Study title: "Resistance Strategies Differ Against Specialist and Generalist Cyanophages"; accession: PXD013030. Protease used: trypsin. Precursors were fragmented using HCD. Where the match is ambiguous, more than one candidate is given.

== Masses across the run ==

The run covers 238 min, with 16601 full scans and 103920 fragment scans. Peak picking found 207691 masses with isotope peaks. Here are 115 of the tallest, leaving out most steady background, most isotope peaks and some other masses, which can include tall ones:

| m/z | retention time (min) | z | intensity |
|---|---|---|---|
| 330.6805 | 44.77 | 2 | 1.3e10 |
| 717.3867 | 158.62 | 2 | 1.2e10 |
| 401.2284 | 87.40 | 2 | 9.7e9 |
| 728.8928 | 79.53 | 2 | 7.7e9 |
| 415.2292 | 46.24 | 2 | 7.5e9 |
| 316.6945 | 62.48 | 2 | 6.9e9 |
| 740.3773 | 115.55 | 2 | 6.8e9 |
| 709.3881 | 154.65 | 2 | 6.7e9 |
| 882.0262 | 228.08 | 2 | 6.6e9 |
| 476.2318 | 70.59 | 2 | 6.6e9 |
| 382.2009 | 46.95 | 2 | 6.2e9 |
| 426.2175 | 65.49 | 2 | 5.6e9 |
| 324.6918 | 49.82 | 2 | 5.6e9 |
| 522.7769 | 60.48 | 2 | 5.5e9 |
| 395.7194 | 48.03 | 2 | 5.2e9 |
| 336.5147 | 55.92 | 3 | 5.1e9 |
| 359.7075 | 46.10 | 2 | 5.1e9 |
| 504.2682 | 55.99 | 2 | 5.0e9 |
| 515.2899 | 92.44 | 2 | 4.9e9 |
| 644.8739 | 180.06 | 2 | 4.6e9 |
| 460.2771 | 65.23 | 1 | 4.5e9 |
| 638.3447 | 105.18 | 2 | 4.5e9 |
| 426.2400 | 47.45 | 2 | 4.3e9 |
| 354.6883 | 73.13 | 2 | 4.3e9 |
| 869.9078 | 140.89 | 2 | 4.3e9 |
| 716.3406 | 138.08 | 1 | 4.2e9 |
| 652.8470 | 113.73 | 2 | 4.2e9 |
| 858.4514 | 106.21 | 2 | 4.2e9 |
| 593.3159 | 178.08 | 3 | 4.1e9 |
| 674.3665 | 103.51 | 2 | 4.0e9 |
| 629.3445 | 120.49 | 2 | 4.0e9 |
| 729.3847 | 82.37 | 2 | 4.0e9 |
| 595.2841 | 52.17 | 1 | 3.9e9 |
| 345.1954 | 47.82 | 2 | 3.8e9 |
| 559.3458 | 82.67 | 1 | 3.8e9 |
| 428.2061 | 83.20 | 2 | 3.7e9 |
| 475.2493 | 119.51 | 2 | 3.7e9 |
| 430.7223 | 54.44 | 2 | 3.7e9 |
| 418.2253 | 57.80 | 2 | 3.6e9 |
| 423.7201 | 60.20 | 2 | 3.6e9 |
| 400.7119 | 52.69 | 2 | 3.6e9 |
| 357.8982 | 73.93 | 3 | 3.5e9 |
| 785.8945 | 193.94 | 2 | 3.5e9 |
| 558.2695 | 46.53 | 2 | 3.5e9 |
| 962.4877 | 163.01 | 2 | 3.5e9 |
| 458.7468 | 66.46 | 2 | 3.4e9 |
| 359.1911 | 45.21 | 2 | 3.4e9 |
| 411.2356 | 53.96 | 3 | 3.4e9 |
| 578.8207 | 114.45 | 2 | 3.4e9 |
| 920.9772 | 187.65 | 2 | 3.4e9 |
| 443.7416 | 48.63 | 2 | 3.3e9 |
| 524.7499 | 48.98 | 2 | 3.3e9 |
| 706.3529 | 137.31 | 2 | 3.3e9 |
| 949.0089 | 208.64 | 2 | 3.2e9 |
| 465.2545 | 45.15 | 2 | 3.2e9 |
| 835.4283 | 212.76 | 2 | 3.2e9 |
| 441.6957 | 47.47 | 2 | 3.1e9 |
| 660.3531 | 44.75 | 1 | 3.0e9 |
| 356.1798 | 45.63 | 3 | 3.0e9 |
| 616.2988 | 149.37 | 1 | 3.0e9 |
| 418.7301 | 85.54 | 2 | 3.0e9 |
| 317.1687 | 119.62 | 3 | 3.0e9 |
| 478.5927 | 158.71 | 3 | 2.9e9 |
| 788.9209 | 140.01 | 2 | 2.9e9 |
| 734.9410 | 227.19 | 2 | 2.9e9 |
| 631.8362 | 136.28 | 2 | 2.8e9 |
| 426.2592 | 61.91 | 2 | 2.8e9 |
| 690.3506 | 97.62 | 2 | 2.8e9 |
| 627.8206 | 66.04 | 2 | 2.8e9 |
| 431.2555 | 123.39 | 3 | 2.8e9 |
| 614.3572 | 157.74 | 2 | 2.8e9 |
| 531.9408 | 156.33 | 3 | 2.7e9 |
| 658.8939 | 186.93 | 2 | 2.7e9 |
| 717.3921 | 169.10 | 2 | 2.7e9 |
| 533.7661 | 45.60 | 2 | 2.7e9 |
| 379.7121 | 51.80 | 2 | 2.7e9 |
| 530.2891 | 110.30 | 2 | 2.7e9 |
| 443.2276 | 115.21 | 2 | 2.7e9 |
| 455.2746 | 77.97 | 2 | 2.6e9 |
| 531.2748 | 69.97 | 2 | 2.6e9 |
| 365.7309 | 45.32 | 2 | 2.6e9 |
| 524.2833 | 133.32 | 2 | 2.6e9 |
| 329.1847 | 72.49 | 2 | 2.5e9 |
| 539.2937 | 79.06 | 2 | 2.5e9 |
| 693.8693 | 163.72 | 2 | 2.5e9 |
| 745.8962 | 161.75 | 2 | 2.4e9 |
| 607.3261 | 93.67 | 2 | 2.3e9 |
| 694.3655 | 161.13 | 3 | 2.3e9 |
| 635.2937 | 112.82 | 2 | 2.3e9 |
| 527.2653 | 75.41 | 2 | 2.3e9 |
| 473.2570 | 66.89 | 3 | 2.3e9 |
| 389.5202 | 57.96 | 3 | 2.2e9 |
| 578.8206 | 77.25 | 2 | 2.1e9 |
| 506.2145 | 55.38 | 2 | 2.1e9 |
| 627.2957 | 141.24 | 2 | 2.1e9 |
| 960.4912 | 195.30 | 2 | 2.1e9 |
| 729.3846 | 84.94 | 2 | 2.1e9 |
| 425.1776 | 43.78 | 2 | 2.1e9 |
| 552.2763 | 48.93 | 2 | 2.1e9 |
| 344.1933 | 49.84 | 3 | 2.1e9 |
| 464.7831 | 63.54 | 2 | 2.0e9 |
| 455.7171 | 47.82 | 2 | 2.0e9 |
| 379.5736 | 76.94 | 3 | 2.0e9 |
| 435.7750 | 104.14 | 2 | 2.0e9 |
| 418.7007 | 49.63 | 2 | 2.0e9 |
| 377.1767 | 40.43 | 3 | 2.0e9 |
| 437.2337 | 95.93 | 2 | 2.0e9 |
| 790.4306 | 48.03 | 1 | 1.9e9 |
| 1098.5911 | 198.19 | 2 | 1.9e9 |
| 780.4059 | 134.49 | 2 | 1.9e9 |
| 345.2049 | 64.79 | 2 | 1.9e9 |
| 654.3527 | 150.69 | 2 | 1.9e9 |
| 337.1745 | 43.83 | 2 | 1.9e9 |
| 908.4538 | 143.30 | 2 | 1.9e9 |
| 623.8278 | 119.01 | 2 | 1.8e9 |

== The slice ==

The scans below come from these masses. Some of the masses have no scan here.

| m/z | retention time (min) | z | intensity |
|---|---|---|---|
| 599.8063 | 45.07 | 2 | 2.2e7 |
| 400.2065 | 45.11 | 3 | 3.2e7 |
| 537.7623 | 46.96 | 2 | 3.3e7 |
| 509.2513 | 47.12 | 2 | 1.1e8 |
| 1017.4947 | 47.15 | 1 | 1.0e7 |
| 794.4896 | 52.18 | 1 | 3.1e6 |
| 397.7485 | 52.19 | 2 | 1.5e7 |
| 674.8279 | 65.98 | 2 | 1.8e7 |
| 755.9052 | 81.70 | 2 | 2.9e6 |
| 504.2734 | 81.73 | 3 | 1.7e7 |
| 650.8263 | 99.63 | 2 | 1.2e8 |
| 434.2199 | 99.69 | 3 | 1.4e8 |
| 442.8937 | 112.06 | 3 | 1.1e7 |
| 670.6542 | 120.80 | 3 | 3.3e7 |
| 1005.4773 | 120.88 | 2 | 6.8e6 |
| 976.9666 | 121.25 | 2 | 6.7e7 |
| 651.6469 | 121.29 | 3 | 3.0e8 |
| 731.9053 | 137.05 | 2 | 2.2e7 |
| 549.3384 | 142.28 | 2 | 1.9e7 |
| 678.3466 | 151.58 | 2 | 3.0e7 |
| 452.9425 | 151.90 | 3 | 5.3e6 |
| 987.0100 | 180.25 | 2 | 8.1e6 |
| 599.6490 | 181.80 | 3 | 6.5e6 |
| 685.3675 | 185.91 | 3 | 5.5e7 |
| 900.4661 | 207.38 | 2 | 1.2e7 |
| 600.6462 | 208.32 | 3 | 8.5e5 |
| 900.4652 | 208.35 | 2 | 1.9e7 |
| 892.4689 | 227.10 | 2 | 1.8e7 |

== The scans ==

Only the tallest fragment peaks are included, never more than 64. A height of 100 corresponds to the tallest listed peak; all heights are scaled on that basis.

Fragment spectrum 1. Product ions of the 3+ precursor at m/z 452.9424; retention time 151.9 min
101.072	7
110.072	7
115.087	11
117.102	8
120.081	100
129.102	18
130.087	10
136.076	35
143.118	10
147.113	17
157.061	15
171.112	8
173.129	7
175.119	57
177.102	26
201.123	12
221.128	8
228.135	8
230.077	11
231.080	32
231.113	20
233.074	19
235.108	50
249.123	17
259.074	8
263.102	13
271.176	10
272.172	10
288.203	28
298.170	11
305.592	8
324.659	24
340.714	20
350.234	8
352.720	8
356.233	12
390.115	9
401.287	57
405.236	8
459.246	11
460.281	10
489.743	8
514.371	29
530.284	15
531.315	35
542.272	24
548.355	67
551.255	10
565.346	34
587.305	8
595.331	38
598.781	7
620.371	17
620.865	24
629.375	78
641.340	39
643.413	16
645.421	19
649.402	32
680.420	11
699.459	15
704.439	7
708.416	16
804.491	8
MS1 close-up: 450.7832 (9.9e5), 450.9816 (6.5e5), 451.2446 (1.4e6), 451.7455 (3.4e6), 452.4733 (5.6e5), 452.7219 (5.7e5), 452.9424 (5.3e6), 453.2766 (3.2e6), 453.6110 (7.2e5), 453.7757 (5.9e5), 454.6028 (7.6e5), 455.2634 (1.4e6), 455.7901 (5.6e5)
Likeliest peptide: VQRPNLTFILR
P(correct): 0.99
Lower-ranked matches: none found
Identified fragments: 175.119 y1, 288.203 y2, 401.287 y3, 548.355 y4, 649.402 y5, 565.346 y9^2+, 629.375 y10^2+, 228.135 b2, 595.331 b5, 298.170 b5^2+, 708.416 b6, 405.236 b7^2+, 271.176 y2-NH3, 620.371 y10-H2O^2+, 620.865 y10-NH3^2+, 680.420 a6, 221.128 internal TF-CO, 231.113 internal TF-H2O, 249.123 internal TF, 101.072 Imm-Q, 120.081 Imm-F

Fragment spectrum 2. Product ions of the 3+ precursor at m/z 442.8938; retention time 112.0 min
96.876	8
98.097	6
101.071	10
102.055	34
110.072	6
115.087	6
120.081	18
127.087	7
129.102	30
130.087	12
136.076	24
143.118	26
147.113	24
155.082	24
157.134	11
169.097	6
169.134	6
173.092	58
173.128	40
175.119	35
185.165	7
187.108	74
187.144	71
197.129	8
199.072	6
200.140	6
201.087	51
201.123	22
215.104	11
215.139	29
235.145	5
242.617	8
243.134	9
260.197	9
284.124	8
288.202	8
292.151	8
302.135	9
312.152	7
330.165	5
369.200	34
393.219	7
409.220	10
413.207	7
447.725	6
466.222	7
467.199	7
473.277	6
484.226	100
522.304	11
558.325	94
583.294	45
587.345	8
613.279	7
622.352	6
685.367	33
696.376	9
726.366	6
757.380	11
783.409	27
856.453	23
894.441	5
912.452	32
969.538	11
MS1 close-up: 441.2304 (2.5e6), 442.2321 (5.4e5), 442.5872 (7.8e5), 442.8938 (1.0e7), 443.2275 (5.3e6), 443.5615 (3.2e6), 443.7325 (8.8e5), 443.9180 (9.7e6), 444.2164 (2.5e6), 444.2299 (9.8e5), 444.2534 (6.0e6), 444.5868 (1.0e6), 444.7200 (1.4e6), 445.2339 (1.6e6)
Likeliest peptide: AETIESLVN(+0.98)GHR
P(correct): 0.99
Lower-ranked matches: none found
Identified fragments: 175.119 y1, 369.200 y3, 484.226 y4, 242.617 y4^2+, 583.294 y5, 292.151 y5^2+, 696.376 y6, 783.409 y7, 912.452 y8, 201.087 b2, 302.135 b3, 467.199 y4-NH3, 894.441 y8-H2O, 447.725 y8-H2O^2+, 284.124 b3-H2O, 613.279 b6-H2O, 726.366 b7-H2O, 173.092 a2, 330.165 internal IES, 102.055 Imm-E, 110.072 Imm-H

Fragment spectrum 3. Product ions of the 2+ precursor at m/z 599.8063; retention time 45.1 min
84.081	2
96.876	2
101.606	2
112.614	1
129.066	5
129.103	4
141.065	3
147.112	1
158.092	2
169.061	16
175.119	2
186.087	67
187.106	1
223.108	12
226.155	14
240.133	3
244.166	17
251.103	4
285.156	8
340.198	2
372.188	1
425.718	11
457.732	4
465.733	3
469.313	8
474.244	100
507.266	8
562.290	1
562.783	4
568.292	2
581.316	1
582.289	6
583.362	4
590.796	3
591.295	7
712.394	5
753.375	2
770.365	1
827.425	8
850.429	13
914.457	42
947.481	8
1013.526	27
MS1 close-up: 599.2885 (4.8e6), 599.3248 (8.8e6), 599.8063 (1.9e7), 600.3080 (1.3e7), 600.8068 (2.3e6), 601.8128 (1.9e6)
Likeliest peptide: GQVSDENPKPK
P(correct): 0.99
Lower-ranked matches: none found
Identified fragments: 147.112 y1, 244.166 y2, 469.313 y4, 583.362 y5, 712.394 y6, 827.425 y7, 914.457 y8, 457.732 y8^2+, 1013.526 y9, 507.266 y9^2+, 186.087 b2, 285.156 b3, 372.188 b4, 129.103 y1-H2O, 226.155 y2-H2O, 562.290 y10-H2O^2+, 562.783 y10-NH3^2+, 169.061 b2-NH3, 158.092 a2, 590.796 p-H2O^2+, 591.295 p-NH3^2+, 187.106 internal VS, 340.198 internal NPK, 84.081 Imm-K-NH3
Probable co-eluting peptide: SYPPGQHGQAR (2+, m/z 599.29): 175.119 y1, 251.103 b2, 568.292 y5, 753.375 y7, 850.429 y8, 947.481 y9

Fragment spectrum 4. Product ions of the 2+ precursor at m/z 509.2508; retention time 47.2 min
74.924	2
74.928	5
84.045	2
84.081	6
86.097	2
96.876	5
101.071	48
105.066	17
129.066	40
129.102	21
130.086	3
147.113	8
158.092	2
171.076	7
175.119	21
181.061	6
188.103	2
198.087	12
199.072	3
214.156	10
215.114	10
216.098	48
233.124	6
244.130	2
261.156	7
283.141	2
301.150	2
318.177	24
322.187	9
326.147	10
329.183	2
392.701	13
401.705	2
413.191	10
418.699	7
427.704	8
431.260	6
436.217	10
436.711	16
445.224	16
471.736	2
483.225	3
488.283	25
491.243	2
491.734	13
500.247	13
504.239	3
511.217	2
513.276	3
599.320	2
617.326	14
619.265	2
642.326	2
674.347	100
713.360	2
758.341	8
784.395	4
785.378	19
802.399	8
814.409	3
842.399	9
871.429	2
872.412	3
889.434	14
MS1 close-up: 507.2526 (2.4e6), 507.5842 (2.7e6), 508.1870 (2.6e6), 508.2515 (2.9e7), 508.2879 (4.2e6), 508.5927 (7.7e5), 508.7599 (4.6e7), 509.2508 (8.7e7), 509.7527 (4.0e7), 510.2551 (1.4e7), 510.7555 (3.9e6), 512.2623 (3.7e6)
Likeliest peptide: GASQGEGLGNK
P(correct): 0.99
Lower-ranked matches: none found
Identified fragments: 147.113 y1, 261.156 y2, 318.177 y3, 431.260 y4, 488.283 y5, 617.326 y6, 674.347 y7, 802.399 y8, 401.705 y8^2+, 889.434 y9, 445.224 y9^2+, 129.066 b2, 216.098 b3, 129.102 y1-H2O, 130.086 y1-NH3, 244.130 y2-NH3, 301.150 y3-NH3, 599.320 y6-H2O, 784.395 y8-H2O, 785.378 y8-NH3, 392.701 y8-H2O^2+, 871.429 y9-H2O, 872.412 y9-NH3, 436.217 y9-H2O^2+, 436.711 y9-NH3^2+, 471.736 y10-H2O^2+, 198.087 b3-H2O, 326.147 b4-H2O, 101.071 a2, 188.103 a3, 500.247 p-H2O^2+, 84.045 Imm-E-H2O, 84.081 Imm-K-NH3, 86.097 Imm-L/I

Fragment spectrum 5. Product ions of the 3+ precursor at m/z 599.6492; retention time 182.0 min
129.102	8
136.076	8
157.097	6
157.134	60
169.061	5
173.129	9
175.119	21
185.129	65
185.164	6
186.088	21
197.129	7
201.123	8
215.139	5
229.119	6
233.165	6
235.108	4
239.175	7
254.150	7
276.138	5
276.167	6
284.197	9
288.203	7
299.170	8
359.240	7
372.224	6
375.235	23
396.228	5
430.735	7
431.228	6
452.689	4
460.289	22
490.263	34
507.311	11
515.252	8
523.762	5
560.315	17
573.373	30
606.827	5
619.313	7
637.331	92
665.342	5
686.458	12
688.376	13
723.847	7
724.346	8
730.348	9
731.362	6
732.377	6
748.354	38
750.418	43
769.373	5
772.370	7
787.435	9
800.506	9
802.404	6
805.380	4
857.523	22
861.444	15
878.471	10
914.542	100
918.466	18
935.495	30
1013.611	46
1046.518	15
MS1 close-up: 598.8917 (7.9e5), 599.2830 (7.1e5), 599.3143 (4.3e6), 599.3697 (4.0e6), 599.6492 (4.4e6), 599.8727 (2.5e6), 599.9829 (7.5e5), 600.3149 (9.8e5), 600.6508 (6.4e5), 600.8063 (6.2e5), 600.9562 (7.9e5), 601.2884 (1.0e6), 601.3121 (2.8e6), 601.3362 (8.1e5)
Likeliest peptide: M(+15.99)KTLEEIGQIFDVTR picked at isotope +1
P(correct): 0.99
Lower-ranked matches: none found
Identified fragments: 175.119 y1, 276.167 y2, 375.235 y3, 637.331 y5, 750.418 y6, 878.471 y7, 935.495 y8, 276.138 b2, 490.263 b4, 619.313 b5, 748.354 b6, 861.444 b7, 431.228 b7^2+, 918.466 b8, 1046.518 b9, 523.762 b9^2+, 430.735 y7-H2O^2+, 730.348 b6-H2O, 515.252 b9-NH3^2+, 802.404 b14-H2O^2+, 299.170 internal IGQ

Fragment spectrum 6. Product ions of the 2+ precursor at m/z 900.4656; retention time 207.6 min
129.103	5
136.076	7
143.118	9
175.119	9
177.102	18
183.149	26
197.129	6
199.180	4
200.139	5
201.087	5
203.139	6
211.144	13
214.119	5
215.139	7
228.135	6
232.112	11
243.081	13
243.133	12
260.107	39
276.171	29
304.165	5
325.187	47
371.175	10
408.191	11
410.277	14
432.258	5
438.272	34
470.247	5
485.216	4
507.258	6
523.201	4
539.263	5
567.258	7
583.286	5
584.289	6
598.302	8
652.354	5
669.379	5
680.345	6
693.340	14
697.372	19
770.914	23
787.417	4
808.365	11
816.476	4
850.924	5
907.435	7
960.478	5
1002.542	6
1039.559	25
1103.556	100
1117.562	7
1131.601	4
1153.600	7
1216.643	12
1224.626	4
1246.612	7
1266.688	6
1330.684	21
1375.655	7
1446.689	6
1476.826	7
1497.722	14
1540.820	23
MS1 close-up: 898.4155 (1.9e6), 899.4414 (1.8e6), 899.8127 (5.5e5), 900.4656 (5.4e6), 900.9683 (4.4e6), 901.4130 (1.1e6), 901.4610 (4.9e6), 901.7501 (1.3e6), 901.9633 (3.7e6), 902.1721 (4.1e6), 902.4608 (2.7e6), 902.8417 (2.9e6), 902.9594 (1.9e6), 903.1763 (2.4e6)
Likeliest peptide: VC(+57.02)PINLPVVDWVM(+15.99)NK
P(correct): 0.99
Lower-ranked matches: none found
Identified fragments: 408.191 y3, 507.258 y4, 693.340 y5, 808.365 y6, 907.435 y7, 1103.556 y9, 1216.643 y10, 1330.684 y11, 1540.820 y13, 770.914 y13^2+, 850.924 y14^2+, 260.107 b2, 470.247 b4, 584.289 b5, 697.372 b6, 129.103 y1-H2O, 1039.559 y9-CH4SO, 1266.688 y11-CH4SO, 1476.826 y13-CH4SO, 567.258 b5-NH3, 680.345 b6-NH3, 232.112 a2, 669.379 a6, 183.149 internal PI-CO, 197.129 internal PV, 200.139 internal IN-CO, 211.144 internal PI, 228.135 internal IN, 325.187 internal PIN, 371.175 internal C(+57.02)PI, 438.272 internal PINL, 485.216 internal C(+57.02)PIN

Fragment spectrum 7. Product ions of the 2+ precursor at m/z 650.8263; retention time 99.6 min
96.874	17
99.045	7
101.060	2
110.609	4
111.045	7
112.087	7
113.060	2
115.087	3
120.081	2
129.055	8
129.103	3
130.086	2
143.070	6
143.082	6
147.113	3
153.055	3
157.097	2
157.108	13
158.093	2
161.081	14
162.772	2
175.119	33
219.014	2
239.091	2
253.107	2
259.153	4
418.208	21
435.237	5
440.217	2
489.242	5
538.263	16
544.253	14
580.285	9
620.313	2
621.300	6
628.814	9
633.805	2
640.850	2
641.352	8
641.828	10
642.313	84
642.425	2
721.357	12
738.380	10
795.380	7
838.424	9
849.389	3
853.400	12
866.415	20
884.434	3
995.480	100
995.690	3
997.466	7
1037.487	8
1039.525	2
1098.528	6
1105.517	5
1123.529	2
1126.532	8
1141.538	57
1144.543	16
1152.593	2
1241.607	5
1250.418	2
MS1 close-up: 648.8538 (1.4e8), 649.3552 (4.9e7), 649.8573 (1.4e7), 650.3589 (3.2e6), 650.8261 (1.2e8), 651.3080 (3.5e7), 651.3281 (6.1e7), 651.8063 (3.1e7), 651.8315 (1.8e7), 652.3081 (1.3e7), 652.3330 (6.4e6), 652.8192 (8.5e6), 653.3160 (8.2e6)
Likeliest peptide: RFFETNAPYR
P(correct): 0.99
Lower-ranked matches: none found
Identified fragments: 175.119 y1, 435.237 y3, 620.313 y5, 721.357 y6, 997.466 y8, 1144.543 y9, 580.285 b4, 795.380 b6, 866.415 b7, 1126.532 b9, 157.108 y1-H2O, 158.093 y1-NH3, 418.208 y3-NH3, 489.242 y4-NH3, 849.389 b7-NH3, 838.424 a7, 641.828 p-H2O^2+, 642.313 p-NH3^2+, 112.087 Imm-R-NH3, 120.081 Imm-F

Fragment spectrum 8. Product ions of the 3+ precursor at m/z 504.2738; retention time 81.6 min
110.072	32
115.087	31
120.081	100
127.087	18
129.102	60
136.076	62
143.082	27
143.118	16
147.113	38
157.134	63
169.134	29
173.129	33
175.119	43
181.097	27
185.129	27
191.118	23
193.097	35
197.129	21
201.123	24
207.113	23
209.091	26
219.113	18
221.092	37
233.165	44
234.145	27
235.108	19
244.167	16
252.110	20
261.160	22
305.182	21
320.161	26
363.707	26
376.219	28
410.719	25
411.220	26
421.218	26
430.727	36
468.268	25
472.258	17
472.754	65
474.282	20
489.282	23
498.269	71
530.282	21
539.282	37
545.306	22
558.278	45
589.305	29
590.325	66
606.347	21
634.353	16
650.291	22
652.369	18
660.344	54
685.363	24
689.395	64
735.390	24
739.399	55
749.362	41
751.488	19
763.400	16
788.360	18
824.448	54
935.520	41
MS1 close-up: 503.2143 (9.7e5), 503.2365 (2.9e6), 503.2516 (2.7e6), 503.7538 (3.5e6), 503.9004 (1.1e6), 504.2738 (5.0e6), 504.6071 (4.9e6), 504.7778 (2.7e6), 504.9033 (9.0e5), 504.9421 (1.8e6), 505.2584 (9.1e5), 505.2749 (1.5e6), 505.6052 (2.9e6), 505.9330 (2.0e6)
Likeliest peptide: QPVNHPVSLYAASK
P(correct): 0.99
Lower-ranked matches: none found
Identified fragments: 147.113 y1, 234.145 y2, 305.182 y3, 376.219 y4, 539.282 y5, 652.369 y6, 739.399 y7, 935.520 y9, 468.268 y9^2+, 129.102 y1-H2O, 634.353 y6-H2O, 411.220 y8-NH3^2+, 209.091 b2-NH3, 421.218 b4-H2O, 558.278 b5-H2O, 498.269 p-H2O^3+, 110.072 Imm-H, 136.076 Imm-Y
Probable co-eluting peptide: GYVVTVQSR (2+, m/z 504.78): 175.119 y1, 221.092 b2, 320.161 b3, 489.282 y4, 590.325 y5, 689.395 y6

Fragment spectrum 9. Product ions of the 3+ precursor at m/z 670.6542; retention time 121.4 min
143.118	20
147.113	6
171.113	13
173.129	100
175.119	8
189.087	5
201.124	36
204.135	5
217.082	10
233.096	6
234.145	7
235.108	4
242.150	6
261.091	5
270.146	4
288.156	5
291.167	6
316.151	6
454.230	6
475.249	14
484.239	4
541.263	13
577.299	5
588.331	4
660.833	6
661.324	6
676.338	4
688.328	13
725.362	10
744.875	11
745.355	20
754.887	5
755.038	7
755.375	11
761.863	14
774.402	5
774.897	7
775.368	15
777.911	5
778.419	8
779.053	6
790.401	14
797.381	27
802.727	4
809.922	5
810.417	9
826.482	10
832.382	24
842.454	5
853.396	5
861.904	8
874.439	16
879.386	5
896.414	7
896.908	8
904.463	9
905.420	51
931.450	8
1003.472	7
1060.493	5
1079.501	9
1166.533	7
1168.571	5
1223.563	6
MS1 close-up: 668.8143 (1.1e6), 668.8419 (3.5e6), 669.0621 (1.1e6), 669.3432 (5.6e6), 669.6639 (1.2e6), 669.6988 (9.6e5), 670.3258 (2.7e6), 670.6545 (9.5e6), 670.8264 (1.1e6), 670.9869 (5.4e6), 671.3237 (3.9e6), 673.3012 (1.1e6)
Likeliest peptide: not identified

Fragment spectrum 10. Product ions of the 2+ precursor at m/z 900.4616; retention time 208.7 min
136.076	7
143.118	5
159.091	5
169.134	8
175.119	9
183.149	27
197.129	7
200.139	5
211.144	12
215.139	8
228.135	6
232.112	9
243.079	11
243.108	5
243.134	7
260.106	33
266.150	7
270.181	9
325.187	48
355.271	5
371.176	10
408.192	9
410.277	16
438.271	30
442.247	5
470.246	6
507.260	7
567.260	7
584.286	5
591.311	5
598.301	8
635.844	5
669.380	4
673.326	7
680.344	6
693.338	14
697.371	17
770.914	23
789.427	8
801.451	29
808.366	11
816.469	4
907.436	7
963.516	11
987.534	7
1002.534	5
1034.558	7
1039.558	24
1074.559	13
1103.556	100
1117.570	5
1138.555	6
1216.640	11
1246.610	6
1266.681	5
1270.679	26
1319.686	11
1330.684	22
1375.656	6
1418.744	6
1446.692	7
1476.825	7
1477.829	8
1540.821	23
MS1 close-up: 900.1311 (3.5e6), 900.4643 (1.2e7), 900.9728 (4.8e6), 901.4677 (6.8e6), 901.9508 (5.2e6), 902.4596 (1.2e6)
Same precursor as scan 6. Shared peaks include that scan's y5, y6, y7, y9, y10, y11, y13 and y13^2+.
Likeliest peptide: VC(+57.02)PINLPVVDWVM(+15.99)NK
P(correct): 0.99
Lower-ranked matches: none found
Identified fragments: 408.192 y3, 507.260 y4, 693.338 y5, 808.366 y6, 907.436 y7, 1103.556 y9, 1216.640 y10, 1330.684 y11, 1540.821 y13, 770.914 y13^2+, 260.106 b2, 470.246 b4, 584.286 b5, 697.371 b6, 1039.558 y9-CH4SO, 1266.681 y11-CH4SO, 1476.825 y13-CH4SO, 567.260 b5-NH3, 680.344 b6-NH3, 232.112 a2, 442.247 a4, 669.380 a6, 325.187 internal PIN, 371.176 internal C(+57.02)PI, 438.271 internal PINL, 159.091 Imm-W, 1477.829 y13-CH4SO 13C

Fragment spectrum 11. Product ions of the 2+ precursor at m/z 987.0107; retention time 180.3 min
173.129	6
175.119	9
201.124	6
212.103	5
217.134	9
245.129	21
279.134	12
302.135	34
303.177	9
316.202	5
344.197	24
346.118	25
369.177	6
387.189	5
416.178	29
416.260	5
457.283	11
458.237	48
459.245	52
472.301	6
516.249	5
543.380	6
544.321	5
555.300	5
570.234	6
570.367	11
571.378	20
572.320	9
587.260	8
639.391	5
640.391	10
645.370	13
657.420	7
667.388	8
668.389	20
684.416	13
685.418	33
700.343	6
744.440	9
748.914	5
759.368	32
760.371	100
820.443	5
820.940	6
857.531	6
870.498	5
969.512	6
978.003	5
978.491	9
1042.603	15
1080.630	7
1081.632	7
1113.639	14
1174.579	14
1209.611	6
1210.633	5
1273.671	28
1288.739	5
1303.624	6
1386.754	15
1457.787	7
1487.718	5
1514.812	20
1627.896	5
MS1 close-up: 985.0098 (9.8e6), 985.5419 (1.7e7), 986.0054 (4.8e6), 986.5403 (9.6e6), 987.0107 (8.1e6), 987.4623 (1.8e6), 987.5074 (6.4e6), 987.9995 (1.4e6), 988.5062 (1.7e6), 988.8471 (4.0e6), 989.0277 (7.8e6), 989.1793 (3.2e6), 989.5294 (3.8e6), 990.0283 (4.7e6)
Likeliest peptide: C(+57.02)GQLGALC(+57.02)AGQIVTQLGAR
P(correct): 0.99
Lower-ranked matches: none found
Identified fragments: 175.119 y1, 303.177 y3, 416.260 y4, 544.321 y5, 645.370 y6, 744.440 y7, 1042.603 y10, 1113.639 y11, 1273.671 y12, 1386.754 y13, 1457.787 y14, 1514.812 y15, 1627.896 y16, 346.118 b3, 587.260 b6, 700.343 b7, 570.234 b6-NH3, 978.003 p-H2O^2+, 978.491 p-NH3^2+

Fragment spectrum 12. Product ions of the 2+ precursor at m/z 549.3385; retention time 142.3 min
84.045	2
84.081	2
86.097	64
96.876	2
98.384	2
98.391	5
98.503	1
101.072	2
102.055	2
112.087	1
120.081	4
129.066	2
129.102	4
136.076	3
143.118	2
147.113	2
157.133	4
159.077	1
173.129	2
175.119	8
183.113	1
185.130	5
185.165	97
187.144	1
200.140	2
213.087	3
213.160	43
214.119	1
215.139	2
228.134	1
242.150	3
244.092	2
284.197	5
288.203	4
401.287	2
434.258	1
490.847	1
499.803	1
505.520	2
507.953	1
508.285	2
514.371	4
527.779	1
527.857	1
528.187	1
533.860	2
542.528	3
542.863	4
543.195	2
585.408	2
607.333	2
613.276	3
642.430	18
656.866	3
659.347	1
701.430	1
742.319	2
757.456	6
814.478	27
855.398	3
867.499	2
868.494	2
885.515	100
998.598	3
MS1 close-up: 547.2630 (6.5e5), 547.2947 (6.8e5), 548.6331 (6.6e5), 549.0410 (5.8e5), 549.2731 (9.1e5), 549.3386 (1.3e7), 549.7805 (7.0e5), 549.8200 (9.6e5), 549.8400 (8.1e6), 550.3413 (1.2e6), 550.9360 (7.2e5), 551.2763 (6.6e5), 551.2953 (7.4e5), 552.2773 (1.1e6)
Likeliest peptide: VIAGDGALLLR
P(correct): 0.99
Lower-ranked matches: none found
Identified fragments: 175.119 y1, 288.203 y2, 401.287 y3, 514.371 y4, 585.408 y5, 642.430 y6, 757.456 y7, 814.478 y8, 885.515 y9, 998.598 y10, 499.803 y10^2+, 213.160 b2, 284.197 b3, 867.499 y9-H2O, 868.494 y9-NH3, 434.258 y9-H2O^2+, 185.165 a2, 101.072 internal AG-CO, 129.066 internal AG, 157.133 internal IA-CO, 185.130 internal IA, 242.150 internal IAG, 244.092 internal AGD, 86.097 Imm-L/I, 112.087 Imm-R-NH3

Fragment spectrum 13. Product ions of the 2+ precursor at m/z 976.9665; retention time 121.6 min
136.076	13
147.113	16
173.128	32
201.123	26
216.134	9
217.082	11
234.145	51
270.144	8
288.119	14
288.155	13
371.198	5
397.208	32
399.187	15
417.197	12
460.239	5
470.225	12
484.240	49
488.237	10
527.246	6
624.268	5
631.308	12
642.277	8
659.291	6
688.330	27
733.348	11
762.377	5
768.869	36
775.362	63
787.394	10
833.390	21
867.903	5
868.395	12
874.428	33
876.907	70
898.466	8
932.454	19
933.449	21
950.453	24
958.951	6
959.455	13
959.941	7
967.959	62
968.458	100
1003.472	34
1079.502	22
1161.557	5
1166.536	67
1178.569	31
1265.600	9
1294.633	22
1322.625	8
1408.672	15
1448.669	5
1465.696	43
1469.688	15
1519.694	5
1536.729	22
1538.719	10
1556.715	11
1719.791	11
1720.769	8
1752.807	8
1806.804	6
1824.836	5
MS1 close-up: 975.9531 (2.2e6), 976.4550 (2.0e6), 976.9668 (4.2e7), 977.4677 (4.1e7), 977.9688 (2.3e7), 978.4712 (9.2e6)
Likeliest peptide: SLSEAGNKYEVSGFSYSK
P(correct): 0.99
Lower-ranked matches: none found
Identified fragments: 147.113 y1, 234.145 y2, 397.208 y3, 484.240 y4, 631.308 y5, 688.330 y6, 775.362 y7, 874.428 y8, 1003.472 y9, 1166.536 y10, 1294.633 y11, 1408.672 y12, 1465.696 y13, 733.348 y13^2+, 1536.729 y14, 768.869 y14^2+, 833.390 y15^2+, 1752.807 y16, 876.907 y16^2+, 933.449 y17^2+, 201.123 b2, 288.155 b3, 417.197 b4, 488.237 b5, 787.394 b8, 950.453 b9, 1079.502 b10, 1178.569 b11, 1265.600 b12, 1322.625 b13, 1469.688 b14, 1556.715 b15, 1719.791 b16, 1806.804 b17, 216.134 y2-H2O, 1448.669 y13-NH3, 1519.694 y14-NH3, 867.903 y16-H2O^2+, 868.395 y16-NH3^2+, 270.144 b3-H2O, 399.187 b4-H2O, 470.225 b5-H2O, 527.246 b6-H2O, 642.277 b7-NH3, 932.454 b9-H2O, 1538.719 b15-H2O, 173.128 a2, 460.239 a5, 967.959 p-H2O^2+, 968.458 p-NH3^2+, 217.082 internal SE, 288.119 internal SEA, 136.076 Imm-Y

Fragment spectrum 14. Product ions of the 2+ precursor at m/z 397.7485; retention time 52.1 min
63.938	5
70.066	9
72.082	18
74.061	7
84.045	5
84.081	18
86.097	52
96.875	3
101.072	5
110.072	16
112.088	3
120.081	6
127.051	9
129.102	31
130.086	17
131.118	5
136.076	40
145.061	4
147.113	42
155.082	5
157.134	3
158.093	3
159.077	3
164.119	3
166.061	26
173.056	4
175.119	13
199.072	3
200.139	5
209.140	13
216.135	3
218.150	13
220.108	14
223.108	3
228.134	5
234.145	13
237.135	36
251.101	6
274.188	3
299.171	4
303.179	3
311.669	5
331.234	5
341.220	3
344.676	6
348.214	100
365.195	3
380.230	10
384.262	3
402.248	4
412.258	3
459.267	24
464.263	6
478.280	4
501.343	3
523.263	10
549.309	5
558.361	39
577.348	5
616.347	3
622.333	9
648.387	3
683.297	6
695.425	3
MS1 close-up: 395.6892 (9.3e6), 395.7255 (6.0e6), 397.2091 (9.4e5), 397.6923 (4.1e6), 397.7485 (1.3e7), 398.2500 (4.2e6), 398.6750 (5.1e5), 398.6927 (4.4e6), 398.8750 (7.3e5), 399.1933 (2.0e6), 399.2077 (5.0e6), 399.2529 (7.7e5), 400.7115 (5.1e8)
Likeliest peptide: VHGGILAK
P(correct): 0.99
Lower-ranked matches: none found
Identified fragments: 147.113 y1, 218.150 y2, 331.234 y3, 501.343 y5, 558.361 y6, 695.425 y7, 348.214 y7^2+, 237.135 b2, 464.263 b5, 577.348 b6, 648.387 b7, 129.102 y1-H2O, 130.086 y1-NH3, 200.139 y2-H2O, 209.140 a2, 228.134 internal GGI, 341.220 internal GGIL, 365.195 internal HGGI, 72.082 Imm-V, 84.081 Imm-K-NH3, 86.097 Imm-L/I, 110.072 Imm-H

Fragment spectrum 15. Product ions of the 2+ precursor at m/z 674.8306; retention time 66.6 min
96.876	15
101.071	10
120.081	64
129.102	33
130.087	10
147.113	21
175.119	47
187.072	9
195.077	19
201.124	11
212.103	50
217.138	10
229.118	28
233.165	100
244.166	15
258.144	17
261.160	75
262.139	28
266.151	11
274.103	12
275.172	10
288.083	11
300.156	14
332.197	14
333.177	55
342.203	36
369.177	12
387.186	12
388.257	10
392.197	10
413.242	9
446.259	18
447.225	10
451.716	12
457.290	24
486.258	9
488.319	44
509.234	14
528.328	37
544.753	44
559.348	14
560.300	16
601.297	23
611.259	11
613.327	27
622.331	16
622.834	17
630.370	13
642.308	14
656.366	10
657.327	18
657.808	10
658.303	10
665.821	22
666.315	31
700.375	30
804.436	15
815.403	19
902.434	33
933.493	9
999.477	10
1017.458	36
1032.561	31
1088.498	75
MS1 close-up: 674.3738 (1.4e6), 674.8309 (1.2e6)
Likeliest peptide: FLADSDGDAPGKR
P(correct): 0.99
Lower-ranked matches: none found
Identified fragments: 175.119 y1, 457.290 y4, 528.328 y5, 700.375 y7, 815.403 y8, 902.434 y9, 451.716 y9^2+, 1017.458 y10, 509.234 y10^2+, 1088.498 y11, 544.753 y11^2+, 601.297 y12^2+, 261.160 b2, 332.197 b3, 447.225 b4, 233.165 a2, 665.821 p-H2O^2+, 666.315 p-NH3^2+, 187.072 internal AD, 274.103 internal ADS, 288.083 internal DGD, 300.156 internal LAD, 387.186 internal LADS, 120.081 Imm-F

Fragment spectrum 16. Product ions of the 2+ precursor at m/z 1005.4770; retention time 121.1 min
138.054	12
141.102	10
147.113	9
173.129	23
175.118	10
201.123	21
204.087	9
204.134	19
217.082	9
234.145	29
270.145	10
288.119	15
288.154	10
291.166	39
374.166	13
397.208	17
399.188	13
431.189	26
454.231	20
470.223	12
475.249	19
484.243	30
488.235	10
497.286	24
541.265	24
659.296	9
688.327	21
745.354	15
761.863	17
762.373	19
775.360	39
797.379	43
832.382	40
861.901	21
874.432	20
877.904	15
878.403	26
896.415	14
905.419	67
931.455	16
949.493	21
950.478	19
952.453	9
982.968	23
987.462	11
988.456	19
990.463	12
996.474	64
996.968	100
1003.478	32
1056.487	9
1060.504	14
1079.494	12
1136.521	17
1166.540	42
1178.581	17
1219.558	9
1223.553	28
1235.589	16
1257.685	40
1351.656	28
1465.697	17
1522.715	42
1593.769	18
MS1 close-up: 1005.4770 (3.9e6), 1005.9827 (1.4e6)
Relative to scan 13, the neutral mass is about 57.02 Da heavier. Shared peaks include scan 13's y2, y3, y4, y6, y7, y8, y9 and y10. Shifted by that mass: that scan's b10 to 1136.521, b11 to 1235.589, y11 to 1351.656, y12 to 1465.697, y13 to 1522.715.
Likeliest peptide: SLSEAGNK(+57.02)YEVSGFSYSK
P(correct): 0.70
Lower-ranked matches: none found
Identified fragments: 147.113 y1, 234.145 y2, 397.208 y3, 484.243 y4, 688.327 y6, 775.360 y7, 874.432 y8, 1003.478 y9, 1166.540 y10, 1351.656 y11, 1465.697 y12, 1522.715 y13, 761.863 y13^2+, 797.379 y14^2+, 861.901 y15^2+, 905.419 y16^2+, 201.123 b2, 288.154 b3, 488.235 b5, 659.296 b7, 1136.521 b10, 1235.589 b11, 896.415 y16-H2O^2+, 270.145 b3-H2O, 399.188 b4-H2O, 470.223 b5-H2O, 173.129 a2, 996.474 p-H2O^2+, 996.968 p-NH3^2+, 217.082 internal SE, 288.119 internal SEA

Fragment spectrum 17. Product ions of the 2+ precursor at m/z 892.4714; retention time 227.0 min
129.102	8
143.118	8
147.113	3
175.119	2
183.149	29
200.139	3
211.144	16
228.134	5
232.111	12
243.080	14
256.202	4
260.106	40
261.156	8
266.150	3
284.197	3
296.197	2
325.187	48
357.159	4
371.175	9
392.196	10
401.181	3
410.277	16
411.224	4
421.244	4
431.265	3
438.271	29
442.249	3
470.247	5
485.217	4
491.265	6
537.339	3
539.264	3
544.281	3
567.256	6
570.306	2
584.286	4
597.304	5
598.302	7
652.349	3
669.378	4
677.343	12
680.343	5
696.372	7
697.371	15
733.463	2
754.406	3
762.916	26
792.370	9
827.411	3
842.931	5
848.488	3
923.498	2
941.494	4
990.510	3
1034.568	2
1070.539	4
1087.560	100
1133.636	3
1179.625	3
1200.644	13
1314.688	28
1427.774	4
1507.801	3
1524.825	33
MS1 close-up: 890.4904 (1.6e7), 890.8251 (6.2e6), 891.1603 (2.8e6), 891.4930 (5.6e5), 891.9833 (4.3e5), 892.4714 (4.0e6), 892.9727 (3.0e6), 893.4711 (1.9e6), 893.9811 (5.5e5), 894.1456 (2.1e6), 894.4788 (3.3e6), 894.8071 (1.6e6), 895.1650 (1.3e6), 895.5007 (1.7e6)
Compared with scan 10, this peptide measures about 15.98 Da lighter. Recurring here: that scan's b2, b4, b5 and b6. Shifted by that mass: scan 10's y5 to 677.343, y6 to 792.370, y9 to 1087.560, y10 to 1200.644, y11 to 1314.688.
Likeliest peptide: VC(+57.02)PINLPVVDWVMNK
P(correct): 0.90
Lower-ranked matches: none found
Identified fragments: 147.113 y1, 261.156 y2, 392.196 y3, 491.265 y4, 677.343 y5, 792.370 y6, 990.510 y8, 1087.560 y9, 544.281 y9^2+, 1200.644 y10, 1314.688 y11, 1427.774 y12, 1524.825 y13, 762.916 y13^2+, 842.931 y14^2+, 260.106 b2, 357.159 b3, 470.247 b4, 584.286 b5, 697.371 b6, 129.102 y1-H2O, 1070.539 y9-NH3, 1507.801 y13-NH3, 754.406 y13-NH3^2+, 567.256 b5-NH3, 680.343 b6-NH3, 232.111 a2, 442.249 a4, 669.378 a6, 183.149 internal PI-CO, 200.139 internal IN-CO, 211.144 internal PI, 228.134 internal IN, 296.197 internal PVV, 325.187 internal PIN, 371.175 internal C(+57.02)PI, 401.181 internal VDW, 411.224 internal PVVD, 438.271 internal PINL, 485.217 internal C(+57.02)PIN, 597.304 internal PVVDW, 696.372 internal PVVDWV

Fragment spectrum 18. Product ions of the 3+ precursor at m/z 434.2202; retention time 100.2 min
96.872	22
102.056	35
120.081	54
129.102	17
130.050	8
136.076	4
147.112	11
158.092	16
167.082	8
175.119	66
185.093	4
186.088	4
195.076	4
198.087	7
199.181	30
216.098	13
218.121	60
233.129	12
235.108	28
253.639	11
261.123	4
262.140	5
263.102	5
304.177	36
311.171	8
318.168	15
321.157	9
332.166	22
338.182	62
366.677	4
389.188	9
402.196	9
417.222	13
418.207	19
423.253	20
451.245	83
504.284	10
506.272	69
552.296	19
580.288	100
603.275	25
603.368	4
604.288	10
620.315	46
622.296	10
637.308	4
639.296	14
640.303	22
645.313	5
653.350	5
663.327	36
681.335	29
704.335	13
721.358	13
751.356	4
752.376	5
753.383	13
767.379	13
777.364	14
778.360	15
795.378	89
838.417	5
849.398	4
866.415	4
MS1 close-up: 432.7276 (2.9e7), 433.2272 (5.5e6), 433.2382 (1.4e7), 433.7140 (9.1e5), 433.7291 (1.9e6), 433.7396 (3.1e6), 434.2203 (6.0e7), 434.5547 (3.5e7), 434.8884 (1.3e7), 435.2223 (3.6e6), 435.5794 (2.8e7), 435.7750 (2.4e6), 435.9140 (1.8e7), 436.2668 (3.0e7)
The same neutral mass as scan 7, in a different charge state. The peaks in common include scan 7's b4, b6, b7, y1, y5 and y6.
Likeliest peptide: RFFETNAPYR
P(correct): 0.99
Lower-ranked matches: none found
Identified fragments: 175.119 y1, 338.182 y2, 218.121 y3^2+, 506.272 y4, 253.639 y4^2+, 620.315 y5, 721.358 y6, 304.177 b2, 451.245 b3, 580.288 b4, 681.335 b5, 795.378 b6, 866.415 b7, 158.092 y1-NH3, 321.157 y2-NH3, 417.222 y3-H2O, 418.207 y3-NH3, 704.335 y6-NH3, 663.327 b5-H2O, 332.166 b5-H2O^2+, 777.364 b6-H2O, 389.188 b6-H2O^2+, 423.253 a3, 552.296 a4, 767.379 a6, 838.417 a7, 186.088 internal NA, 198.087 internal TN-H2O, 216.098 internal TN, 233.129 internal PY-CO, 261.123 internal PY, 102.056 Imm-E, 120.081 Imm-F, 136.076 Imm-Y

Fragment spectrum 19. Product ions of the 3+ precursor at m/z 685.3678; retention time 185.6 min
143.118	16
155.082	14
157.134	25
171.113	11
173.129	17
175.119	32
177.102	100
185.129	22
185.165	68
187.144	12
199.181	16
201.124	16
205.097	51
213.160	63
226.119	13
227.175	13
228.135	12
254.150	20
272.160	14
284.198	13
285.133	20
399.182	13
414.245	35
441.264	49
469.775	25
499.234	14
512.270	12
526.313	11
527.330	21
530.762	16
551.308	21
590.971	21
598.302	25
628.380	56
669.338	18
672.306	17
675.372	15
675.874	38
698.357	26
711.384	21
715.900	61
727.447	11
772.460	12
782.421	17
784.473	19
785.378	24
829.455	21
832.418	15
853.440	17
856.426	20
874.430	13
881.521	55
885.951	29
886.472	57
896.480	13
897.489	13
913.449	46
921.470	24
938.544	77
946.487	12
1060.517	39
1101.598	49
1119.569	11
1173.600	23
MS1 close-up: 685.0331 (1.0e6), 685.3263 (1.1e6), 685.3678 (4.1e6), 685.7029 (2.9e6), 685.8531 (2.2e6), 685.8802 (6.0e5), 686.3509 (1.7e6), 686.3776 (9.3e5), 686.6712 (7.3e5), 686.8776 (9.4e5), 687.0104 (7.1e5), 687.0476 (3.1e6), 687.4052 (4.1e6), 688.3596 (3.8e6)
Likeliest peptide: VIAPQC(+57.02)LVIFGASGDLTHR
P(correct): 0.99
Lower-ranked matches: none found
Identified fragments: 175.119 y1, 526.313 y4, 698.357 y6, 856.426 y8, 913.449 y9, 1060.517 y10, 530.762 y10^2+, 1173.600 y11, 885.951 y16^2+, 590.971 y16^3+, 921.470 y17^2+, 213.160 b2, 284.198 b3, 669.338 b6, 782.421 b7, 185.165 a2, 499.234 internal PQC(+57.02)L, 598.302 internal PQC(+57.02)LV, 711.384 internal PQC(+57.02)LVI

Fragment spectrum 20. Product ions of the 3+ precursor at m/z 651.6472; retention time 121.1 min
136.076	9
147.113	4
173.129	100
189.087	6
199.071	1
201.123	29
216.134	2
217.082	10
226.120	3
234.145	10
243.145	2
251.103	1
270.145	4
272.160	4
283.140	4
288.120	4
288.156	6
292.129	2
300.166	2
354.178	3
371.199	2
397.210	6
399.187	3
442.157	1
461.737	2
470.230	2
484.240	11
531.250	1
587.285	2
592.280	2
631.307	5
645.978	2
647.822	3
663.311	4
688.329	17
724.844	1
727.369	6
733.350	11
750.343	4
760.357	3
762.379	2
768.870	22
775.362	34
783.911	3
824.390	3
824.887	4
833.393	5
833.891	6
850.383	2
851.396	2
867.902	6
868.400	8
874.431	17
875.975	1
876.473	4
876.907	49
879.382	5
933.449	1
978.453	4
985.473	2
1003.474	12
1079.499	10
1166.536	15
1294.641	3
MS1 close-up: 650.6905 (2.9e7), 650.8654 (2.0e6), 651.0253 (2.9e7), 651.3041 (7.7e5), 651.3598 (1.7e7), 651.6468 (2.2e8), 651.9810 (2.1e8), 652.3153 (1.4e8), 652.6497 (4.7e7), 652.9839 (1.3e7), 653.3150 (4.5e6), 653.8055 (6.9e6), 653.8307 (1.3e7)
Same neutral mass as scan 13, at another charge. Shared peaks include scan 13's y9, y10, y11, y13^2+, y14^2+, y15^2+, y16^2+ and y17^2+.
Likeliest peptide: SLSEAGNKYEVSGFSYSK
P(correct): 0.99
Lower-ranked matches: none found
Identified fragments: 147.113 y1, 234.145 y2, 397.210 y3, 484.240 y4, 631.307 y5, 688.329 y6, 775.362 y7, 874.431 y8, 1003.474 y9, 1166.536 y10, 1294.641 y11, 647.822 y11^2+, 733.350 y13^2+, 768.870 y14^2+, 833.393 y15^2+, 876.907 y16^2+, 933.449 y17^2+, 201.123 b2, 288.156 b3, 1079.499 b10, 216.134 y2-H2O, 724.844 y13-NH3^2+, 760.357 y14-NH3^2+, 824.390 y15-H2O^2+, 867.902 y16-H2O^2+, 868.400 y16-NH3^2+, 270.145 b3-H2O, 399.187 b4-H2O, 531.250 b10-H2O^2+, 851.396 b16-H2O^2+, 173.129 a2, 189.087 internal SE-CO, 199.071 internal SE-H2O, 217.082 internal SE, 243.145 internal NK, 251.103 internal SY, 288.120 internal SEA, 292.129 internal SGF, 300.166 internal GNK, 136.076 Imm-Y, 824.887 y15-H2O^2+ 13C, 833.891 y15^2+ 13C

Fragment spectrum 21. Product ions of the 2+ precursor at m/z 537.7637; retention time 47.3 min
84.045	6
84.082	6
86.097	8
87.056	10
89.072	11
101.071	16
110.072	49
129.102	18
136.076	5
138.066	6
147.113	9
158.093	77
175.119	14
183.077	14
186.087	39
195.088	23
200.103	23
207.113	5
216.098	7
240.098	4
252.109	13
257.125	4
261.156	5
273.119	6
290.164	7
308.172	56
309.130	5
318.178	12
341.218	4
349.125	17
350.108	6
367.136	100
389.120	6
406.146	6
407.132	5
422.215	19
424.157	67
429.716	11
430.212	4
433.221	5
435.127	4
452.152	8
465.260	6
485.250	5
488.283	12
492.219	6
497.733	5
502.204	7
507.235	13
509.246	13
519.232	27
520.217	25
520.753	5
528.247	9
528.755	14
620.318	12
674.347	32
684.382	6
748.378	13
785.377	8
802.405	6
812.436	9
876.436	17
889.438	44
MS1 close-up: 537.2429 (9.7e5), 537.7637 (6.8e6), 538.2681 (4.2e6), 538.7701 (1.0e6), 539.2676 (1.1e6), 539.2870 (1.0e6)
Likeliest peptide: none found

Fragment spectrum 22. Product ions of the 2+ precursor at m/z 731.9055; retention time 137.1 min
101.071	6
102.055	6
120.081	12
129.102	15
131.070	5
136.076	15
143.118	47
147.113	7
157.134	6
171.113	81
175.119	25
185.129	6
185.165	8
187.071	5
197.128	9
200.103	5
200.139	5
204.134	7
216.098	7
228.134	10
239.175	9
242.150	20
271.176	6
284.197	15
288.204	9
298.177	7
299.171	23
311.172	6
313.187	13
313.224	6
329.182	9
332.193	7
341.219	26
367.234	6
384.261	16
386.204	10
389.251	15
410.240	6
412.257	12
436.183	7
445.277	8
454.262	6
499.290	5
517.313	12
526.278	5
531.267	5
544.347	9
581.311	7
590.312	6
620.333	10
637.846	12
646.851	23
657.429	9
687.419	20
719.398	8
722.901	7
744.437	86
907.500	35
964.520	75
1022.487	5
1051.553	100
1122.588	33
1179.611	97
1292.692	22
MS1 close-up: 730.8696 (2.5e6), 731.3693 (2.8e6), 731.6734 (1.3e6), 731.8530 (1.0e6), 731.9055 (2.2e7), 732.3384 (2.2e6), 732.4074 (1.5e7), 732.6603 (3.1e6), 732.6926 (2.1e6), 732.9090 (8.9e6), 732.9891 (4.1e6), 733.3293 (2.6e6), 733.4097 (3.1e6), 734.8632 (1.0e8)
Likeliest peptide: AVIGASGYGGLQTIR
P(correct): 0.99
Lower-ranked matches: none found
Identified fragments: 175.119 y1, 288.204 y2, 389.251 y3, 517.313 y4, 687.419 y6, 744.437 y7, 907.500 y8, 964.520 y9, 1051.553 y10, 526.278 y10^2+, 1122.588 y11, 1179.611 y12, 590.312 y12^2+, 1292.692 y13, 646.851 y13^2+, 171.113 b2, 284.197 b3, 341.219 b4, 412.257 b5, 499.290 b6, 271.176 y2-NH3, 581.311 y12-H2O^2+, 637.846 y13-H2O^2+, 143.118 a2, 313.224 a4, 384.261 a5, 722.901 p-H2O^2+, 216.098 internal GAS, 228.134 internal GGL, 242.150 internal LQ, 299.171 internal GLQ, 329.182 internal IGAS, 101.071 Imm-Q, 136.076 Imm-Y

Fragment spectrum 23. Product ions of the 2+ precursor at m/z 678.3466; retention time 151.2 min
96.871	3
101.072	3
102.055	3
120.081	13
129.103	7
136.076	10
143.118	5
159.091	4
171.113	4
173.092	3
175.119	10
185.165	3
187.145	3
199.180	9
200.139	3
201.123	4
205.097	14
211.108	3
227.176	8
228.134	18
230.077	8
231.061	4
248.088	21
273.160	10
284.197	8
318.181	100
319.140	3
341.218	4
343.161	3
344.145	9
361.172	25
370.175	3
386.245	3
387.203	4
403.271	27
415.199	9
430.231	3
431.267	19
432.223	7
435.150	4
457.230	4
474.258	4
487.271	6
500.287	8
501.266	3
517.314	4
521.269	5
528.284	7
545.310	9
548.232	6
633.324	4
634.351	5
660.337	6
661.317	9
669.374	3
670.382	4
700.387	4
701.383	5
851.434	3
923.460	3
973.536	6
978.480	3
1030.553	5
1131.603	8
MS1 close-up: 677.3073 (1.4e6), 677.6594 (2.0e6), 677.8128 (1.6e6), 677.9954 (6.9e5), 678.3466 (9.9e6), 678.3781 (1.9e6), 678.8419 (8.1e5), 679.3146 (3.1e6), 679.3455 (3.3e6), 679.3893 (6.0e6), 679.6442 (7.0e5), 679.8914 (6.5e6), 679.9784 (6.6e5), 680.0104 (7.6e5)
Likeliest peptide: unassigned

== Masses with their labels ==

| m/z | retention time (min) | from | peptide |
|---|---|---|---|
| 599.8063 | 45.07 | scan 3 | GQVSDENPKPK |
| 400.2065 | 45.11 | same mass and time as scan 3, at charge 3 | GQVSDENPKPK |
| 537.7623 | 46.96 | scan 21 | unknown |
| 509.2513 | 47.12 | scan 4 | GASQGEGLGNK |
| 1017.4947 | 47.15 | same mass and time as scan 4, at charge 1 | GASQGEGLGNK |
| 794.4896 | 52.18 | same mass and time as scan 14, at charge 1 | VHGGILAK |
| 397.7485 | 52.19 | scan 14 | VHGGILAK |
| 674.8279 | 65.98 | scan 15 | FLADSDGDAPGKR |
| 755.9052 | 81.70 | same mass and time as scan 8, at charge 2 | QPVNHPVSLYAASK |
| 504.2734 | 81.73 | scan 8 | QPVNHPVSLYAASK |
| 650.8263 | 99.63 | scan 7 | RFFETNAPYR |
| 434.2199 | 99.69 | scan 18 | RFFETNAPYR |
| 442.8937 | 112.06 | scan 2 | AETIESLVN(+0.98)GHR |
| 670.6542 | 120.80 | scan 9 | unknown |
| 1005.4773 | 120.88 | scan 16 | SLSEAGNK(+57.02)YEVSGFSYSK (uncertain) |
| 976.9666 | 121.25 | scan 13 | SLSEAGNKYEVSGFSYSK |
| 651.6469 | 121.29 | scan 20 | SLSEAGNKYEVSGFSYSK |
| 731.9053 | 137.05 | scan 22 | AVIGASGYGGLQTIR |
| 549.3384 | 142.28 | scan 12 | VIAGDGALLLR |
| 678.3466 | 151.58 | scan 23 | unknown |
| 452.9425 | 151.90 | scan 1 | VQRPNLTFILR |
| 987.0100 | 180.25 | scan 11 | C(+57.02)GQLGALC(+57.02)AGQIVTQLGAR |
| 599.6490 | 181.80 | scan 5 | M(+15.99)KTLEEIGQIFDVTR picked at isotope +1 |
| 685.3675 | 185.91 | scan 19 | VIAPQC(+57.02)LVIFGASGDLTHR |
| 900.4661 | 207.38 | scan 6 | VC(+57.02)PINLPVVDWVM(+15.99)NK |
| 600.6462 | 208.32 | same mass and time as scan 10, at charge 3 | VC(+57.02)PINLPVVDWVM(+15.99)NK |
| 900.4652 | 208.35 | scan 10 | VC(+57.02)PINLPVVDWVM(+15.99)NK |
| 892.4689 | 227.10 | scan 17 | VC(+57.02)PINLPVVDWVMNK |